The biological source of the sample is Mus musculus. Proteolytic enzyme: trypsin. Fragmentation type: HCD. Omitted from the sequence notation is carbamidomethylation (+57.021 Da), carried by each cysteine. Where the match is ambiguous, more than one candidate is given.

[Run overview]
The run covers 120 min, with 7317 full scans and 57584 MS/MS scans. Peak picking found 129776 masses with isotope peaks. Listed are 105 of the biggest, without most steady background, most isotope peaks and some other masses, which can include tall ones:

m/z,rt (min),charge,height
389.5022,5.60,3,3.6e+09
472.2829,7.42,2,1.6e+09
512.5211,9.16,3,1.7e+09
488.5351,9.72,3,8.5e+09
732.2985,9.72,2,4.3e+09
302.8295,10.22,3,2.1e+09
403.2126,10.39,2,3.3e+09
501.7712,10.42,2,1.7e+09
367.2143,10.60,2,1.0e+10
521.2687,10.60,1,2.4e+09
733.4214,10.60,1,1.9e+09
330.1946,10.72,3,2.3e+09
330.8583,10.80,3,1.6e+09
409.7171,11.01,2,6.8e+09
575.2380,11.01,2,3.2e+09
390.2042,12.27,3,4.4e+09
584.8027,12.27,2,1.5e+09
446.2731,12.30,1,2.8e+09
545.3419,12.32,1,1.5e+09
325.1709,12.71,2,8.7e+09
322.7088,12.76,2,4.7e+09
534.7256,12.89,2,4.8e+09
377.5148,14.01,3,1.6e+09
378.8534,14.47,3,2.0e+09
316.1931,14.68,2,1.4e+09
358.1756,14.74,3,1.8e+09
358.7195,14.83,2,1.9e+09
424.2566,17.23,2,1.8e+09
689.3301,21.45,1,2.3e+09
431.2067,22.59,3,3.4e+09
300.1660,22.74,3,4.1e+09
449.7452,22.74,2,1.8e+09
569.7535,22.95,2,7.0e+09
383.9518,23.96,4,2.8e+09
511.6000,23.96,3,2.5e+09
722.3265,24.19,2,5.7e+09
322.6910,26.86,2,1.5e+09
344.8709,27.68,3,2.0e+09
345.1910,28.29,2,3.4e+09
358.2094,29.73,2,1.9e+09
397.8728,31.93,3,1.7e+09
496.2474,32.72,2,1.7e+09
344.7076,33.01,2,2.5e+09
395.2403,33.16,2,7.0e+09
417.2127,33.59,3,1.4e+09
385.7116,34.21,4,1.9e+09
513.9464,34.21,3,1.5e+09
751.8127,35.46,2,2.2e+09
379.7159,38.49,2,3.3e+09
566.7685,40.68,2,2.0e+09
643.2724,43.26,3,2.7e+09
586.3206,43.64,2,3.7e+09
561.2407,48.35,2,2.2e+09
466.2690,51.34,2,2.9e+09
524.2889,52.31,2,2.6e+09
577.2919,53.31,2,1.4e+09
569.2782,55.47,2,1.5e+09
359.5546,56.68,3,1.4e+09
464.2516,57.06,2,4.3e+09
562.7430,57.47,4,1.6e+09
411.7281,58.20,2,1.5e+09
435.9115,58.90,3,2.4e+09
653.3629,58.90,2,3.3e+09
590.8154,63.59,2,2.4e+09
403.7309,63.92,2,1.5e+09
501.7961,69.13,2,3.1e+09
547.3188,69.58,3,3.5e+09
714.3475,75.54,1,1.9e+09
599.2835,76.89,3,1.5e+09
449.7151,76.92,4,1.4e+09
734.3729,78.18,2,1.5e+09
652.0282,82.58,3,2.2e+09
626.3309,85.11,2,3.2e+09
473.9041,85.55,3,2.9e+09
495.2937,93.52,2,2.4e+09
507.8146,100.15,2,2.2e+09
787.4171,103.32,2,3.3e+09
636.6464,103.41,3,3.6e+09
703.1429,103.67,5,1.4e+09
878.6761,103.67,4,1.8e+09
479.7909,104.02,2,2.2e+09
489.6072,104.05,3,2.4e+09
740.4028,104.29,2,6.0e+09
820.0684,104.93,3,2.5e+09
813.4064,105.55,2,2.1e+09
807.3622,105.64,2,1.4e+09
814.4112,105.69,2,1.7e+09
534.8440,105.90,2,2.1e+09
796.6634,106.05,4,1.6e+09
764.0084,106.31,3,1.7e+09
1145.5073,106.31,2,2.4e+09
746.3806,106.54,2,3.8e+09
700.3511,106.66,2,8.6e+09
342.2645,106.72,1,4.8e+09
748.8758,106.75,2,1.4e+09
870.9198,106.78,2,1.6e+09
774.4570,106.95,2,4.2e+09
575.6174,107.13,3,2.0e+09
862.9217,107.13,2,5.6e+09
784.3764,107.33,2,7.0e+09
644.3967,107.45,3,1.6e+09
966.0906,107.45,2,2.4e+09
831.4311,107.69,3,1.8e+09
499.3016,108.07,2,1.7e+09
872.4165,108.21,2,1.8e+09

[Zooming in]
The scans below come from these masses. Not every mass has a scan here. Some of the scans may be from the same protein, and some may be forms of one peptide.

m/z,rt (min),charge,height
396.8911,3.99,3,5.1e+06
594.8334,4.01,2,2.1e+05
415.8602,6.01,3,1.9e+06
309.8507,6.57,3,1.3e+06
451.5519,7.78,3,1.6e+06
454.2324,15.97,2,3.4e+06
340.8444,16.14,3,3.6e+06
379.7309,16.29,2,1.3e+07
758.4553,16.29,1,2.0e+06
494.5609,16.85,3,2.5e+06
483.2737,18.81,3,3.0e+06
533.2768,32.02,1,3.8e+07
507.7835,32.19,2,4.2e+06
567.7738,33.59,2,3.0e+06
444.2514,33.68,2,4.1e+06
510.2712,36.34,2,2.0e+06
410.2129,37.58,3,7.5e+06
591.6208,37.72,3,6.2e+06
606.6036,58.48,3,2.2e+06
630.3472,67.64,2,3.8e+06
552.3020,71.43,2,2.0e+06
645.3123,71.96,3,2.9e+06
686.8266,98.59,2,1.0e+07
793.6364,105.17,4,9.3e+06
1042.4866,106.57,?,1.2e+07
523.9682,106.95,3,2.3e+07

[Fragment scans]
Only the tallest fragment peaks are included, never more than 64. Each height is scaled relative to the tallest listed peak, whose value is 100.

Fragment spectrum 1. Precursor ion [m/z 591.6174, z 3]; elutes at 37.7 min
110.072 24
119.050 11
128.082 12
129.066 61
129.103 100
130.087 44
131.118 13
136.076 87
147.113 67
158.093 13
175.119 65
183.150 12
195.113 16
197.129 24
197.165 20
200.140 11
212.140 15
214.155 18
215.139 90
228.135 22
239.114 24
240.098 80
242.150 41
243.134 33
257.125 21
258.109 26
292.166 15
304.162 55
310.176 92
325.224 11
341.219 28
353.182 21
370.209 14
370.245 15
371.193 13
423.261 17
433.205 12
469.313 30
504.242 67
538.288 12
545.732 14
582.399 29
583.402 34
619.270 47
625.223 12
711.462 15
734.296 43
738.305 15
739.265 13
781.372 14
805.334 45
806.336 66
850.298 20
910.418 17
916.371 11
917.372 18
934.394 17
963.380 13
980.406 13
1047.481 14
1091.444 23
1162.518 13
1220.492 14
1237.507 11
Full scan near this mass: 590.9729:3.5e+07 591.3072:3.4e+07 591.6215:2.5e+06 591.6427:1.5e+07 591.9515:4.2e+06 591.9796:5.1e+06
Interpretation: IEQLQNHENEDIYK, 0.90
Ion assignments: imm H = 110.072; y(1)-H2O = 129.103; y(1)-NH3 = 130.087; imm Y = 136.076; y(1) = 147.113; a(2) = 215.139; b(2) = 243.134; y(2)-H2O = 292.166; y(2) = 310.176; b(3)-H2O = 353.182; internal-QLQ = 370.209; b(3) = 371.193; y(3) = 423.261; y(4) = 538.288; y(6) = 781.372; y(7) = 910.418; y(8) = 1047.481
Probably mixed in: KIQVLQQQADDAEER (3+, m/z 590.97): y(1) = 175.119; y(2) = 304.162; b(3) = 370.245; y(3) = 433.205; b(4) = 469.313; y(4) = 504.242; b(5) = 582.399; y(5) = 619.270; y(6) = 734.296; y(7) = 805.334

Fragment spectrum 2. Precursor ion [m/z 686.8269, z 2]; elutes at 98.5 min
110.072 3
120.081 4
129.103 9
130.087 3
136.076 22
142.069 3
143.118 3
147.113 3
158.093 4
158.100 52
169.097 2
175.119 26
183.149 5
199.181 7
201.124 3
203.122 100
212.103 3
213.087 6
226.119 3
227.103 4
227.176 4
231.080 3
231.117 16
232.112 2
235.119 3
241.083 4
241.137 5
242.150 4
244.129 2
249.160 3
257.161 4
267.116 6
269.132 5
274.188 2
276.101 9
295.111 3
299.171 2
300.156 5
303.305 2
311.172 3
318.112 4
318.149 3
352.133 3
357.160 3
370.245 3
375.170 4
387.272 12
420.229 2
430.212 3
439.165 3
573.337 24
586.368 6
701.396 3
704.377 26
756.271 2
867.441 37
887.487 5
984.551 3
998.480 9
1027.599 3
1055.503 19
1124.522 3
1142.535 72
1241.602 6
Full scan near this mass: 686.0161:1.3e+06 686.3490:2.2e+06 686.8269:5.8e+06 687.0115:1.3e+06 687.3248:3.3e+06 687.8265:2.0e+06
Interpretation: MVSGMYMGELVR, 0.99
Ion assignments: imm Y = 136.076; y(1)-NH3 = 158.093; y(1) = 175.119; a(2) = 203.122; internal-VSG-H2O = 226.119; b(2) = 231.117; internal-VSG = 244.129; y(2)-NH3 = 257.161; internal-MY-CO = 267.116; y(2) = 274.188; internal-SGM = 276.101; internal-MY = 295.111; internal-GEL = 300.156; internal-MGE = 318.112; b(3) = 318.149; internal-GMY = 352.133; b(4)-H2O = 357.160; y(3)-NH3 = 370.245; b(4) = 375.170; y(3) = 387.272; internal-SGMY = 439.165; y(5) = 573.337; y(6) = 704.377; y(7) = 867.441; y(8) = 998.480; y(9) = 1055.503; y(10)-H2O = 1124.522; y(10) = 1142.535; y(11) = 1241.602

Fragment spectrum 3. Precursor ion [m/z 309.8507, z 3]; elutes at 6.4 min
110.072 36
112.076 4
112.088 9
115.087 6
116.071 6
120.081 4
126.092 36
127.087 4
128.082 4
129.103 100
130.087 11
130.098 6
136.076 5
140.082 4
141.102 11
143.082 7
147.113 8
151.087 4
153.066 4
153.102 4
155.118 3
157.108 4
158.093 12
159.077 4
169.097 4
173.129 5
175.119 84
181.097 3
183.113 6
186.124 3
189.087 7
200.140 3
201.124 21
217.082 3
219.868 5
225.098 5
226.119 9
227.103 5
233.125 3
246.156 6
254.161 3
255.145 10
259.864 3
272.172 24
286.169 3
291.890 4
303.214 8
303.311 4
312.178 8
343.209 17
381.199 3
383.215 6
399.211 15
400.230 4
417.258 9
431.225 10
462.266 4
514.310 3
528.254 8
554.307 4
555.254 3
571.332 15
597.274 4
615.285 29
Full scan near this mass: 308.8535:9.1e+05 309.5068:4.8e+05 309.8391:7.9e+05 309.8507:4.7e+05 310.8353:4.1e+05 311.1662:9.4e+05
Interpretation: KDIGPNKR, 0.99
Ion assignments: imm R-NH3 = 112.088; y(1)-H2O = 157.108; y(1)-NH3 = 158.093; y(1) = 175.119; b(2)-H2O = 226.119; b(2)-NH3 = 227.103; y(5)++ = 286.169; y(2) = 303.214; y(3) = 417.258; y(4) = 514.310; y(5)-NH3 = 554.307; y(5) = 571.332

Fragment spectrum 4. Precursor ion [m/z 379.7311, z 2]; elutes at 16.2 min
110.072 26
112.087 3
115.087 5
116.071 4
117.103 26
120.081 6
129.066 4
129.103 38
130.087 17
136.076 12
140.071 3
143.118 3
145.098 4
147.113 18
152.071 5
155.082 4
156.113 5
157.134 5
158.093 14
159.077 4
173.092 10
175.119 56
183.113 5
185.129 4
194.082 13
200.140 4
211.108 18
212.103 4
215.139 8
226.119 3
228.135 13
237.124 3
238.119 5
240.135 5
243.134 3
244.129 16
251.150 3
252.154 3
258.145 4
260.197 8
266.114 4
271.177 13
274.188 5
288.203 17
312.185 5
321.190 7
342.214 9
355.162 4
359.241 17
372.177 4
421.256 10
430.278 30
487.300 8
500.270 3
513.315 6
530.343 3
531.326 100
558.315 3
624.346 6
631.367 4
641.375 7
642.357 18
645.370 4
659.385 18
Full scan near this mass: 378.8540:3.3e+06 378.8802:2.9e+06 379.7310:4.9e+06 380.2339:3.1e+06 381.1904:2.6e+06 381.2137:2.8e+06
Interpretation: VQTAALR, 0.95
Ion assignments: imm R-NH3 = 112.087; internal-TA-CO = 145.098; internal-TA-H2O = 155.082; internal-AL-CO = 157.134; y(1)-NH3 = 158.093; internal-TA = 173.092; y(1) = 175.119; internal-AL = 185.129; a(2) = 200.140; b(2)-NH3 = 211.108; internal-TAA-H2O = 226.119; b(2) = 228.135; internal-TAA = 244.129; y(2)-NH3 = 271.177; y(2) = 288.203; y(6)-H2O++ = 321.190; y(3)-NH3 = 342.214; y(3) = 359.241; y(4) = 430.278; y(5)-H2O = 513.315; y(5) = 531.326; y(6)-H2O = 641.375; y(6)-NH3 = 642.357; y(6) = 659.385

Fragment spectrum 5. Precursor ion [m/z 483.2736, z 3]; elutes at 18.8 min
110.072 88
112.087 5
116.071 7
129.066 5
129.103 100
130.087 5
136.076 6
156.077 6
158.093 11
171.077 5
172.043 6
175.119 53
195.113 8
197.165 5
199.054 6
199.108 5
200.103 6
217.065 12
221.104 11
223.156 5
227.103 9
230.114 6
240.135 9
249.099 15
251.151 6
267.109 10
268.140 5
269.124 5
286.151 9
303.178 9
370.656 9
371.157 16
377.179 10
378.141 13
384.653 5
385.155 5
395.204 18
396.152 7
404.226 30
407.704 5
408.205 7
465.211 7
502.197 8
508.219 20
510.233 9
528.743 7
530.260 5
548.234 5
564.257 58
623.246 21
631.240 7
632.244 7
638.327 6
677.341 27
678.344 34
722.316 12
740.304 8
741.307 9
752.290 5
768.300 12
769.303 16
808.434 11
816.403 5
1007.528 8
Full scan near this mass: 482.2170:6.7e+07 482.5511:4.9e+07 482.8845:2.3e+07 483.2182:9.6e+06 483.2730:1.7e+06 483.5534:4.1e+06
Interpretation: KIAQAQGLKDGYR, 0.90
Ion assignments: imm R-NH3 = 112.087; imm Y = 136.076; y(1)-NH3 = 158.093; y(1) = 175.119; y(3) = 395.204; y(4) = 510.233; y(5) = 638.327; y(7) = 808.434; y(9) = 1007.528

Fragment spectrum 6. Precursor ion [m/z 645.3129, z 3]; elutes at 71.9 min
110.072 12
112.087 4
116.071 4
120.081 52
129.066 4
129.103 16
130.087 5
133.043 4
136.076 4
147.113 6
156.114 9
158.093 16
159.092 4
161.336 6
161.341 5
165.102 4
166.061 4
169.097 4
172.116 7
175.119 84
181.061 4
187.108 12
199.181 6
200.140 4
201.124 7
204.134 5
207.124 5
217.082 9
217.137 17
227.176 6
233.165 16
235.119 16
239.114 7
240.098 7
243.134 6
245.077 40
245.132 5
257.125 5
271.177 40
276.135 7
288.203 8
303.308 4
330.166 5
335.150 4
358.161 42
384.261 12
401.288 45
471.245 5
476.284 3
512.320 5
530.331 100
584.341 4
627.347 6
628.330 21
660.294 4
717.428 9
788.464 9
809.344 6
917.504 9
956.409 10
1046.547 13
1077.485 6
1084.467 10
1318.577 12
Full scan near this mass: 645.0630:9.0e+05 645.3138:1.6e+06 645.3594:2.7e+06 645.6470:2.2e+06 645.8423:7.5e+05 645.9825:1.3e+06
Interpretation: LFQQVPHQFCNTVCR, 0.90
Ion assignments: imm H = 110.072; imm R-NH3 = 112.087; imm F = 120.081; imm C(cam) = 133.043; y(1)-NH3 = 158.093; y(1) = 175.119; a(2) = 233.165; y(2) = 335.150; y(6) = 809.344; y(7) = 956.409; y(8) = 1084.467; y(10) = 1318.577

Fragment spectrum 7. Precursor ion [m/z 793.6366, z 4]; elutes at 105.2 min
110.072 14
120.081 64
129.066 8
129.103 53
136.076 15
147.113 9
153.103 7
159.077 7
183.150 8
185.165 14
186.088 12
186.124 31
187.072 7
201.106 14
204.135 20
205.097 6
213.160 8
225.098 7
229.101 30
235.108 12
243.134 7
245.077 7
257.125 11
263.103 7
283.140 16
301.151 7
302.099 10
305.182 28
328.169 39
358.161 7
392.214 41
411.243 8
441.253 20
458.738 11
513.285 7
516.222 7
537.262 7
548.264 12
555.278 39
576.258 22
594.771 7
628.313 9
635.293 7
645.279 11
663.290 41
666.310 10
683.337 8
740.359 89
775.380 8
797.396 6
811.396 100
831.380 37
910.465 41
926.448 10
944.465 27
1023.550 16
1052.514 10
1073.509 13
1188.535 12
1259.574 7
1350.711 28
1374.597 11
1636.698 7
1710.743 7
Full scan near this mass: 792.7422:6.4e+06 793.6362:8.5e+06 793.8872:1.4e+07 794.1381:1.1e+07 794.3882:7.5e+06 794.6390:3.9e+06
Interpretation: FGSFHSPALEDADFDGKPMVLVAGQYSTGK, 0.99
Ion assignments: imm H = 110.072; imm F = 120.081; internal-AG = 129.066; y(1)-H2O = 129.103; imm Y = 136.076; y(1) = 147.113; internal-TG = 159.077; internal-VL-CO = 185.165; internal-GQ = 186.088; y(2)-H2O = 186.124; internal-DA = 187.072; internal-PM-CO = 201.106; y(2) = 204.135; b(2) = 205.097; internal-VL = 213.160; internal-HS = 225.098; internal-PM = 229.101; internal-SF = 235.108; internal-LE = 243.134; internal-ED = 245.077; internal-AGQ = 257.125; internal-DF = 263.103; internal-DGK = 301.151; internal-DAD = 302.099; y(3) = 305.182; internal-PMV = 328.169; internal-LED = 358.161; y(4) = 392.214; internal-PMVL = 441.253; b(10)++ = 537.262; a(5) = 548.264; y(5) = 555.278; b(5) = 576.258; b(11)++ = 594.771; a(6) = 635.293; b(6)-H2O = 645.279; b(6) = 663.290; y(6)-NH3 = 666.310; y(6) = 683.337; y(7) = 740.359; y(8) = 811.396; b(8) = 831.380; y(9) = 910.465; b(9)-H2O = 926.448; b(9) = 944.465; y(10) = 1023.550; b(10) = 1073.509; b(11) = 1188.535; b(12) = 1259.574; y(13) = 1350.711; b(13) = 1374.597; b(15) = 1636.698

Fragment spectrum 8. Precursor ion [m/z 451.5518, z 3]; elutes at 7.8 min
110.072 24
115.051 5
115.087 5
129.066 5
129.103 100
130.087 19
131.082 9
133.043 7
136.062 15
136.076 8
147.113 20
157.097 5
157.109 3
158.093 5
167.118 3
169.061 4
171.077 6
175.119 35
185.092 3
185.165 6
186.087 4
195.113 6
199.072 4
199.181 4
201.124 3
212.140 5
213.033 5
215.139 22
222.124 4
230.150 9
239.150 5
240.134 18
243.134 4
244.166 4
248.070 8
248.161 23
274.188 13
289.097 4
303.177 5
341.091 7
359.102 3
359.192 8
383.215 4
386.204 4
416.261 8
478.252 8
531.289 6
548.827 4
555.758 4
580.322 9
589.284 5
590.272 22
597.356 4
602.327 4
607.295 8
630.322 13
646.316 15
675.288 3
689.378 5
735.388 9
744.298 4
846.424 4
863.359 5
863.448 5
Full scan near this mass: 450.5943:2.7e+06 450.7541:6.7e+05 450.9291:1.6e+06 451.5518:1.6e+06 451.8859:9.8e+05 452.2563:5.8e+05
Interpretation: LESCQKETETK, 0.99
Ion assignments: y(1)-H2O = 129.103; y(1)-NH3 = 130.087; imm C(cam) = 133.043; y(1) = 147.113; a(2) = 215.139; y(2)-H2O = 230.150; b(2) = 243.134; y(2) = 248.161; y(3)-H2O = 359.192; internal-QKE = 386.204; y(4) = 478.252; y(9)++ = 555.758; y(5)-H2O = 589.284; y(5)-NH3 = 590.272; y(5) = 607.295; y(6) = 735.388; y(7)-NH3 = 846.424; y(7) = 863.448

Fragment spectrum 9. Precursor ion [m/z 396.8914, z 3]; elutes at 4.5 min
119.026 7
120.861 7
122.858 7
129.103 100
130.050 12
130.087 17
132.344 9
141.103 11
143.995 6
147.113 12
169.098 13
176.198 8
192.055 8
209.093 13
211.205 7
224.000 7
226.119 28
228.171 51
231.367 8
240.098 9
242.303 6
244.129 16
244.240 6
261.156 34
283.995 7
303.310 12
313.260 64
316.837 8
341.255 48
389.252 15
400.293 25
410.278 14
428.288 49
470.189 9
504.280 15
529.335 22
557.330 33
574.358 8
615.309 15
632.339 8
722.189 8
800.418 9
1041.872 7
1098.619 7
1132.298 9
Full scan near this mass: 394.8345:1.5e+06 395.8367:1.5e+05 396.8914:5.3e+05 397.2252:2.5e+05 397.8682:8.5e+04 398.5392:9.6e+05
Interpretation: GK(+42.05)ISEQDKNK, 0.85
Ion assignments: y(1)-H2O = 129.103; y(1)-NH3 = 130.087; y(1) = 147.113; b(2) = 228.171; y(2)-NH3 = 244.129; y(2) = 261.156; a(3) = 313.260; b(3) = 341.255; y(3) = 389.252; a(4) = 400.293; b(4)-H2O = 410.278; b(4) = 428.288; y(4) = 504.280; a(5) = 529.335; b(5) = 557.330; y(5)-NH3 = 615.309; y(5) = 632.339; b(7) = 800.418

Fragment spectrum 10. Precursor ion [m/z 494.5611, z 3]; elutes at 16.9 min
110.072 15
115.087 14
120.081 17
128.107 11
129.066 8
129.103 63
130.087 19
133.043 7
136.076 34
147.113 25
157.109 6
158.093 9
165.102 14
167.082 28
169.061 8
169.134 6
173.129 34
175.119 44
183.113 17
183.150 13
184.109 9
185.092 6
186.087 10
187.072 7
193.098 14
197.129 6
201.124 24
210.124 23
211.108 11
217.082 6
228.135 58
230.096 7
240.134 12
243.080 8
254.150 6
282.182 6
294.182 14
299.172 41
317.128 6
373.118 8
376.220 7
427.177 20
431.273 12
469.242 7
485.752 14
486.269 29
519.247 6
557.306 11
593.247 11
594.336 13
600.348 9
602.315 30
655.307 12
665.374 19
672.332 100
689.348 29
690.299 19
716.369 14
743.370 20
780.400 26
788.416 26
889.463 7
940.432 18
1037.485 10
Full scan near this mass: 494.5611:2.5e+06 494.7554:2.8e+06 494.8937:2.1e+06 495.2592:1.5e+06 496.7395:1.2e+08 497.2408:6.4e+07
Interpretation: QMGQPCDAYQKR, 0.99
Ion assignments: imm C(cam) = 133.043; imm Y = 136.076; y(1)-H2O = 157.109; y(1)-NH3 = 158.093; y(1) = 175.119; b(2)-NH3 = 243.080; b(3) = 317.128; b(4)-H2O = 427.177; y(3) = 431.273; y(8)++ = 519.247; y(4) = 594.336; y(5) = 665.374; y(6) = 780.400; y(7) = 940.432; y(8) = 1037.485

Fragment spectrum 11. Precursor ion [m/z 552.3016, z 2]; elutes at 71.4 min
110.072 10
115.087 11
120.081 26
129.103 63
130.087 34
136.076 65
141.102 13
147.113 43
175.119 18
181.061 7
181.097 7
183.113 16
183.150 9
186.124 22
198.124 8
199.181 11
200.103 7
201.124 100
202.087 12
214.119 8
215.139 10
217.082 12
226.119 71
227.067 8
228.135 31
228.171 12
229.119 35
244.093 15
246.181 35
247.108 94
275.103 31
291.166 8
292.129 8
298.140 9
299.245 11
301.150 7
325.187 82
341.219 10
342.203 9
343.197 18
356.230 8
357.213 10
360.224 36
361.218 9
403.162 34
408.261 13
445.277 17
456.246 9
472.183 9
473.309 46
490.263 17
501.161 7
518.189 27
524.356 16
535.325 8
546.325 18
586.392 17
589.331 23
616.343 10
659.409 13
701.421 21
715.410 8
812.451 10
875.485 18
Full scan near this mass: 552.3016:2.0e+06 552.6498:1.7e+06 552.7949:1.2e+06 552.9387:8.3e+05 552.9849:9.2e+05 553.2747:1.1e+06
Interpretation: DLSELTAQVK, 0.99
Ion assignments: y(1)-H2O = 129.103; y(1)-NH3 = 130.087; y(1) = 147.113; a(2) = 201.124; y(2)-H2O = 228.171; b(2) = 229.119; y(2) = 246.181; b(3)-H2O = 298.140; internal-TAQ = 301.150; y(3)-H2O = 356.230; y(3)-NH3 = 357.213; y(4) = 445.277; y(5) = 546.325; y(6) = 659.409; y(8) = 875.485

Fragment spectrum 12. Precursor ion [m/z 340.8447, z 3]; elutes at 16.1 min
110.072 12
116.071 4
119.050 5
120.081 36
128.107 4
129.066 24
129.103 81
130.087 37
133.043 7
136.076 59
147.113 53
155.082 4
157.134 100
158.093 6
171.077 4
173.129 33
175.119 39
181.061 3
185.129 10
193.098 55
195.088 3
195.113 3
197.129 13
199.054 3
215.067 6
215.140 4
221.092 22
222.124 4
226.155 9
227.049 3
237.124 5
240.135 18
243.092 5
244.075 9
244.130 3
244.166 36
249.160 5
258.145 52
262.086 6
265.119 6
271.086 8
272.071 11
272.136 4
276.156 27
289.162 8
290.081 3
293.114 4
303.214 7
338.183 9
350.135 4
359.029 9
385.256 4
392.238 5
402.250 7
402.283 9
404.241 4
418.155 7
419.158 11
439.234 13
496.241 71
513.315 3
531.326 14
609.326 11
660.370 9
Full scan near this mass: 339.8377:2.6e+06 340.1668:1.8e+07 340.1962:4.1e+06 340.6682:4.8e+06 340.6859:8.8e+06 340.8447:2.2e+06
Interpretation: SLCEEVKR, 0.90
Ion assignments: imm C(cam) = 133.043; y(1)-NH3 = 158.093; a(2) = 173.129; y(1) = 175.119; y(2) = 303.214; y(3)-NH3 = 385.256; y(3) = 402.283; y(4)-H2O = 513.315; y(4) = 531.326; y(5) = 660.370

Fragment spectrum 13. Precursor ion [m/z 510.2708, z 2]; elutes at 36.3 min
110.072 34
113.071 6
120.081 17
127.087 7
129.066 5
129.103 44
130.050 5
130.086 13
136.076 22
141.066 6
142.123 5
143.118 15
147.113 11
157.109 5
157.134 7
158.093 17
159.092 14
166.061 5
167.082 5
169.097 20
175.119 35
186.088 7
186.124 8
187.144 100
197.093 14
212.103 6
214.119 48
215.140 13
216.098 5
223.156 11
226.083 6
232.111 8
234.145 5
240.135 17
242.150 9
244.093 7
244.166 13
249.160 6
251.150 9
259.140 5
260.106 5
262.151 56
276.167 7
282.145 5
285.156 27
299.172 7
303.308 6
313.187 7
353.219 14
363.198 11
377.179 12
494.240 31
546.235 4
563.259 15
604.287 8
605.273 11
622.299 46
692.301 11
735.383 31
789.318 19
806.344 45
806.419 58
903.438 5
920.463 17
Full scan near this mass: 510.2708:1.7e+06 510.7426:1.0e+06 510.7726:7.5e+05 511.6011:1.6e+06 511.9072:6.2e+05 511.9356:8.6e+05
Interpretation: VNALQMSTR, 0.99
Ion assignments: y(1)-H2O = 157.109; y(1)-NH3 = 158.093; y(1) = 175.119; a(2) = 186.124; b(2)-NH3 = 197.093; b(2) = 214.119; y(2)-NH3 = 259.140; y(2) = 276.167; b(3) = 285.156; internal-NAL = 299.172; internal-ALQ = 313.187; y(3) = 363.198; y(4) = 494.240; y(5)-H2O = 604.287; y(5)-NH3 = 605.273; y(5) = 622.299; y(6) = 735.383; y(7) = 806.419; y(8)-NH3 = 903.438; y(8) = 920.463

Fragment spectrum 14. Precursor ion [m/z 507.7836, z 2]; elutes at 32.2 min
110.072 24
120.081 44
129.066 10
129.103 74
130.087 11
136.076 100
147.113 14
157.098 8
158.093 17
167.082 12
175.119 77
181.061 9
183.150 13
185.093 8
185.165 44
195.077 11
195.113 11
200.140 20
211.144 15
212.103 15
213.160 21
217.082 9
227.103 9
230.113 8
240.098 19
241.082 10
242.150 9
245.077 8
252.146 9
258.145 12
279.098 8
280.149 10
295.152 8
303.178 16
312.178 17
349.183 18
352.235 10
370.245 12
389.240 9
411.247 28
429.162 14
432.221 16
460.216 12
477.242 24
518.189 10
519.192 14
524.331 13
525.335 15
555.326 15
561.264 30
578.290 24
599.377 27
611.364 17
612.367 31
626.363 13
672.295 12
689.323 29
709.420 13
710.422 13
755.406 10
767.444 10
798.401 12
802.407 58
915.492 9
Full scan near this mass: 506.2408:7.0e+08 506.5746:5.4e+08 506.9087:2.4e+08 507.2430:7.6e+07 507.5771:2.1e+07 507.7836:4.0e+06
Interpretation: VLLQEEGAR, 0.99
Ion assignments: y(1)-NH3 = 158.093; y(1) = 175.119; a(2) = 185.165; b(2) = 213.160; y(3) = 303.178; y(4) = 432.221; y(5) = 561.264; y(6)-NH3 = 672.295; y(6) = 689.323; y(7) = 802.407; y(8) = 915.492

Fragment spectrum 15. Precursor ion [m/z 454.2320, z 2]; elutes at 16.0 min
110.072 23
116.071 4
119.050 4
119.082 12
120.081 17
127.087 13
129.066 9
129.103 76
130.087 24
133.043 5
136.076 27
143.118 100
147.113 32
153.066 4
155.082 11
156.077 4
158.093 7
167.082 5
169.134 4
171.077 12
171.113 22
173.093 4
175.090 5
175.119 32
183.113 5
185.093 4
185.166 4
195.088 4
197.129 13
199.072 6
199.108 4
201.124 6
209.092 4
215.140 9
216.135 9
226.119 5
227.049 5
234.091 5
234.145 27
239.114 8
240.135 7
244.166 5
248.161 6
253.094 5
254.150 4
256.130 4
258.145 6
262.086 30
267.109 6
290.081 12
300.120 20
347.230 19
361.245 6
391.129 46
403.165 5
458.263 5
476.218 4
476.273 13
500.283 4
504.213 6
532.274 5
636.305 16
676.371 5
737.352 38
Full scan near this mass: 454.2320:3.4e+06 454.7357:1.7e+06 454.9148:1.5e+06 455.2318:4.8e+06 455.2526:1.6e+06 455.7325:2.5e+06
Interpretation: AVTCEISK, 0.99
Ion assignments: y(1)-H2O = 129.103; y(1)-NH3 = 130.087; imm C(cam) = 133.043; a(2) = 143.118; y(1) = 147.113; b(2) = 171.113; y(2)-H2O = 216.135; y(2) = 234.145; a(3) = 244.166; b(3)-H2O = 254.150; y(3) = 347.230; internal-TCE = 391.129; internal-CEI = 403.165; y(4)-H2O = 458.263; y(4) = 476.273; internal-TCEI = 504.213; y(5) = 636.305; y(6) = 737.352

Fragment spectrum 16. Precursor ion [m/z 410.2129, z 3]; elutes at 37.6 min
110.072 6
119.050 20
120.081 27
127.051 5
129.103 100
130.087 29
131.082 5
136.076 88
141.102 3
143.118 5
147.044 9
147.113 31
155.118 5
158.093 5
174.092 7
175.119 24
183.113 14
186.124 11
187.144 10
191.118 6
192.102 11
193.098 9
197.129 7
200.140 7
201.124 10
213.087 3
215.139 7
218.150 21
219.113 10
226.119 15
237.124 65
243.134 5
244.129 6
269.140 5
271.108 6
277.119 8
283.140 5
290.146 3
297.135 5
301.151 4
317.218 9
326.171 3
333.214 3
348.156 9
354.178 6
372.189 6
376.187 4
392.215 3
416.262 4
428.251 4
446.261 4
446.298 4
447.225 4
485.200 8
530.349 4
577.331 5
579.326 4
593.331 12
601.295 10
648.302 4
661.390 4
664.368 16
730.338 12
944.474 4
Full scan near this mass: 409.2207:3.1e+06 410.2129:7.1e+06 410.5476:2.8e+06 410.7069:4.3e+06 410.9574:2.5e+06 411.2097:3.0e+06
Interpretation: TYGDKAFEVAK, 0.99
Ion assignments: imm F = 120.081; y(1)-H2O = 129.103; y(1)-NH3 = 130.087; imm Y = 136.076; y(1) = 147.113; internal-AF-CO = 191.118; y(2)-H2O = 200.140; y(2)-NH3 = 201.124; y(2) = 218.150; internal-AF = 219.113; a(2) = 237.124; internal-DK = 244.129; internal-FE = 277.119; internal-GDK = 301.151; y(3) = 317.218; internal-AFE = 348.156; internal-GDKA = 372.189; internal-FEV = 376.187; y(4)-H2O = 428.251; y(4) = 446.261; internal-AFEV = 447.225; y(5) = 593.331; y(6) = 664.368

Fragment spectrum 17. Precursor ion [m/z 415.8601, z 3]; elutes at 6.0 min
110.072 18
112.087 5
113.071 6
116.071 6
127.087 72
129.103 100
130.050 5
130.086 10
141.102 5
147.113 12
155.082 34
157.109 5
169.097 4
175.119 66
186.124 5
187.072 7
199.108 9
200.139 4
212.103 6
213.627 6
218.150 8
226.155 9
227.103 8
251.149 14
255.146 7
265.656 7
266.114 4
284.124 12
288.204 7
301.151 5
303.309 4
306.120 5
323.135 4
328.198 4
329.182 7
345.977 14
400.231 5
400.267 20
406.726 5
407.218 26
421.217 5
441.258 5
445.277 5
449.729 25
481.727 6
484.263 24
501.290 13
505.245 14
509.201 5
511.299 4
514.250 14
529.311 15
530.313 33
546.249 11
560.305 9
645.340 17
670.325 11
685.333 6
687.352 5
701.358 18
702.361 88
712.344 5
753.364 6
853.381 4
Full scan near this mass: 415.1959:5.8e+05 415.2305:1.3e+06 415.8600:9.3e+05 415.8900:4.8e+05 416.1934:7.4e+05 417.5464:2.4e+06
Interpretation: GPEGAM(+15.99)GEP(+15.99)GRR, 0.40
Ion assignments: imm R-NH3 = 112.087; a(2) = 127.087; b(2) = 155.082; y(1)-H2O = 157.109; y(1) = 175.119; y(4)++ = 251.149; b(3)-H2O = 266.114; b(3) = 284.124; b(4)-H2O = 323.135; y(9)-CH4SO++ = 449.729; y(9)++ = 481.727; y(4)-NH3 = 484.263; y(4) = 501.290; y(10)-CH4SO++ = 514.250; y(10)++ = 546.249; y(6)-NH3 = 670.325; y(6) = 687.352

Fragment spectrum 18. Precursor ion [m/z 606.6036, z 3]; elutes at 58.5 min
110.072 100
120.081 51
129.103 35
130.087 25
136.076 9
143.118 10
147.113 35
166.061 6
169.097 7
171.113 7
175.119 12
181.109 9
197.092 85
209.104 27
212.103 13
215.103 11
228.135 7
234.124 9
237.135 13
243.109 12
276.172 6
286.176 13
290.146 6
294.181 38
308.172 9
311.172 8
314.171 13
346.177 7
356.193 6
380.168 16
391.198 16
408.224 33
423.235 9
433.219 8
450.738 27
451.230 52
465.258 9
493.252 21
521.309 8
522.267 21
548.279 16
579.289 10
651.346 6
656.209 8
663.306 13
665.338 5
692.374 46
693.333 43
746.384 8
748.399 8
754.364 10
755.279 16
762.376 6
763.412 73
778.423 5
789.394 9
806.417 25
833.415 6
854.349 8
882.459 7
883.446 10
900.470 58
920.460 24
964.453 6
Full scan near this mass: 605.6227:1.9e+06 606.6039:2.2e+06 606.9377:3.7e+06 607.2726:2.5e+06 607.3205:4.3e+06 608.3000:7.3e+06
Interpretation: CHEDNVVMAVDSATNR, 0.99
Ion assignments: imm H = 110.072; y(1) = 175.119; y(5) = 548.279; b(5) = 656.209; y(6) = 663.306; b(6) = 755.279; y(7) = 762.376; y(8) = 833.415; b(7) = 854.349; y(9) = 964.453

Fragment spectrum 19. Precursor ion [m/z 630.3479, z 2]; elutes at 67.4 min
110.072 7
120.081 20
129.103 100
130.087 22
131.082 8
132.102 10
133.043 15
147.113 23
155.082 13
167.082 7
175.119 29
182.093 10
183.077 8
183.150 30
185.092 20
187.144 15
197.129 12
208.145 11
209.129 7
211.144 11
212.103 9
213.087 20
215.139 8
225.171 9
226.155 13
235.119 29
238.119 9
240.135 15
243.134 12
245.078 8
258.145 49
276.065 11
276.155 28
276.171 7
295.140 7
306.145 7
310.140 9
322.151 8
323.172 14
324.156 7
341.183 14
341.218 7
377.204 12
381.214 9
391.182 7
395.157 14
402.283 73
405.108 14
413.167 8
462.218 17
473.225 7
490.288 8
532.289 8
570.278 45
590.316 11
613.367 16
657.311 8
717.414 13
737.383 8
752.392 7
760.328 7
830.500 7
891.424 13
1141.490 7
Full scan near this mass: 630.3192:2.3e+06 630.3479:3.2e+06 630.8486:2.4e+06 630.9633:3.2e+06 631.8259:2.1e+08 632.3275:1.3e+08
Interpretation: QAETLVQLTEK, 0.99
Ion assignments: y(1)-H2O = 129.103; y(1)-NH3 = 130.087; y(1) = 147.113; b(2)-H2O = 182.093; b(2)-NH3 = 183.077; y(2)-H2O = 258.145; y(2) = 276.155; y(3) = 377.204; b(4)-NH3 = 413.167; y(4) = 490.288; y(6) = 717.414; b(7)-H2O = 752.392; y(7) = 830.500

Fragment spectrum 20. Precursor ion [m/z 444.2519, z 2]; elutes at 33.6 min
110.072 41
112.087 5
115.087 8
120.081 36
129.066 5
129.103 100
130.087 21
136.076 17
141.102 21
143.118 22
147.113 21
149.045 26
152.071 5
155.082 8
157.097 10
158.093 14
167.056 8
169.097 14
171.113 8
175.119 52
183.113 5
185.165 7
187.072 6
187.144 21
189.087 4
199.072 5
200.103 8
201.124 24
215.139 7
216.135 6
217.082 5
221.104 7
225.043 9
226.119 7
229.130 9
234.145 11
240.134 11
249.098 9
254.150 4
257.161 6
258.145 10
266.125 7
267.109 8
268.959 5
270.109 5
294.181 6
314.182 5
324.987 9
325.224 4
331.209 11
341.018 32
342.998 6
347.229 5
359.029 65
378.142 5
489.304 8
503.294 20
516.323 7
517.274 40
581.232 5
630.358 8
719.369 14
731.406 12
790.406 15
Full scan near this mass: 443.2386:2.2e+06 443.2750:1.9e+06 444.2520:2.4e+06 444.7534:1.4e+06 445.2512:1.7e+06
Interpretation: GVTIGEGVR, 0.99
Ion assignments: imm R-NH3 = 112.087; a(2) = 129.103; b(2) = 157.097; y(1)-NH3 = 158.093; y(1) = 175.119; b(3)-H2O = 240.134; y(2)-NH3 = 257.161; b(3) = 258.145; y(3)-NH3 = 314.182; y(3) = 331.209; y(5) = 517.274; y(6) = 630.358; y(7) = 731.406

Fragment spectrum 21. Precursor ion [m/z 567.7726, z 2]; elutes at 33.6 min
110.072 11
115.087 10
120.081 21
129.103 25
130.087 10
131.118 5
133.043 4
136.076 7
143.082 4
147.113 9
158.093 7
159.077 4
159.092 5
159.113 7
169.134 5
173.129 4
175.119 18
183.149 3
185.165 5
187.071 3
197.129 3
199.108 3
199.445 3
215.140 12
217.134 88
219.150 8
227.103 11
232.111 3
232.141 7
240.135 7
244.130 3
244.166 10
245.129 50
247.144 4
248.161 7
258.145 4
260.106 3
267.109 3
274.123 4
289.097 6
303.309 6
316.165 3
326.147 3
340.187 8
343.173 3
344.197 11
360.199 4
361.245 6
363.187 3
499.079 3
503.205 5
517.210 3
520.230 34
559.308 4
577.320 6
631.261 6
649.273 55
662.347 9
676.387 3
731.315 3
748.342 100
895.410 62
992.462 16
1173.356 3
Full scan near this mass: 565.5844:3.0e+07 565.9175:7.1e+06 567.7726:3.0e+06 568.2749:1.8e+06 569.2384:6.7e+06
Interpretation: AAPFVECQGR, 0.99
Ion assignments: a(2) = 115.087; imm F = 120.081; imm C(cam) = 133.043; b(2) = 143.082; y(1)-NH3 = 158.093; y(1) = 175.119; internal-PF-CO = 217.134; internal-FV-CO = 219.150; y(2) = 232.141; b(3) = 240.135; internal-PF = 245.129; internal-FV = 247.144; internal-CQ = 289.097; internal-APF = 316.165; y(3)-NH3 = 343.173; internal-PFV = 344.197; y(3) = 360.199; y(4)-NH3 = 503.205; internal-VECQ = 517.210; y(4) = 520.230; y(5)-H2O = 631.261; y(5) = 649.273; y(6)-NH3 = 731.315; y(6) = 748.342; y(7) = 895.410; y(8) = 992.462

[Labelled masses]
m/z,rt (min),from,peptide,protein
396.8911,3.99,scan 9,GK(+42.05)ISEQDKNK,Hspa2
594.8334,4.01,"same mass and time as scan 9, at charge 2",GK(+42.05)ISEQDKNK,Hspa2
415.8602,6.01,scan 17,GPEGAM(+15.99)GEP(+15.99)GRR (only a guess),"Col4a4, if the peptide is right"
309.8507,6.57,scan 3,KDIGPNKR,Hspa2
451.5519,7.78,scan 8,LESCQKETETK,Cntrl
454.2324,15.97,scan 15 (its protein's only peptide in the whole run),AVTCEISK,Tapbpl (rests on one peptide)
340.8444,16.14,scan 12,SLCEEVKR,Dsp
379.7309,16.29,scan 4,VQTAALR,Kpna4 (or a close relative)
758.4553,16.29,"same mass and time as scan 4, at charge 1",VQTAALR,Kpna4 (or a close relative)
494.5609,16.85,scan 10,QMGQPCDAYQKR,Dsp
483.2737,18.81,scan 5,KIAQAQGLKDGYR,Hint2
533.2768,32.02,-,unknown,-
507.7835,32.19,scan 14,VLLQEEGAR,Dsp
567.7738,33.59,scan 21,AAPFVECQGR,Col4a4
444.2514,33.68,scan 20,GVTIGEGVR,Gmppa
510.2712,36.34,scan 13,VNALQMSTR,Cep128
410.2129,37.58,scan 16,TYGDKAFEVAK,Gpd2
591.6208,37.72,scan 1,IEQLQNHENEDIYK,Kpna4
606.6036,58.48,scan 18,CHEDNVVMAVDSATNR,Eif2b5
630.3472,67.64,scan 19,QAETLVQLTEK,Cep128
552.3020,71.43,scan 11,DLSELTAQVK,Cep128
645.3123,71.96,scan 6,LFQQVPHQFCNTVCR,Parp9
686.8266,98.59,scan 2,MVSGMYMGELVR,Hk1
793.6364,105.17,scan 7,FGSFHSPALEDADFDGKPMVLVAGQYSTGK,Ehd2
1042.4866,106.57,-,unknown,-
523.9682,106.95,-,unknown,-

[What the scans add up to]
- Scans 1 and 4: 2 peptides of Importin subunit alpha-3 (Kpna4, O35343). These scans cover residues 300-306 and 462-475 of its 521 residues. 1 of the peptides could also come from a close relative.
- Scans 3 and 9: 2 peptides of Heat shock-related 70 kDa protein 2 (Hspa2, P17156). These scans cover residues 254-261 and 563-572 of its 633 residues.
- Scans 10, 12 and 14: 3 peptides of Desmoplakin (Dsp, E9Q557). These scans cover residues 142-153, 1188-1196 and 1416-1423 of its 2883 residues.
- Scans 11, 13 and 19: 3 peptides of Centrosomal protein of 128 kDa (Cep128, Q8BI22). These scans cover residues 506-516, 663-672 and 954-962 of its 1102 residues.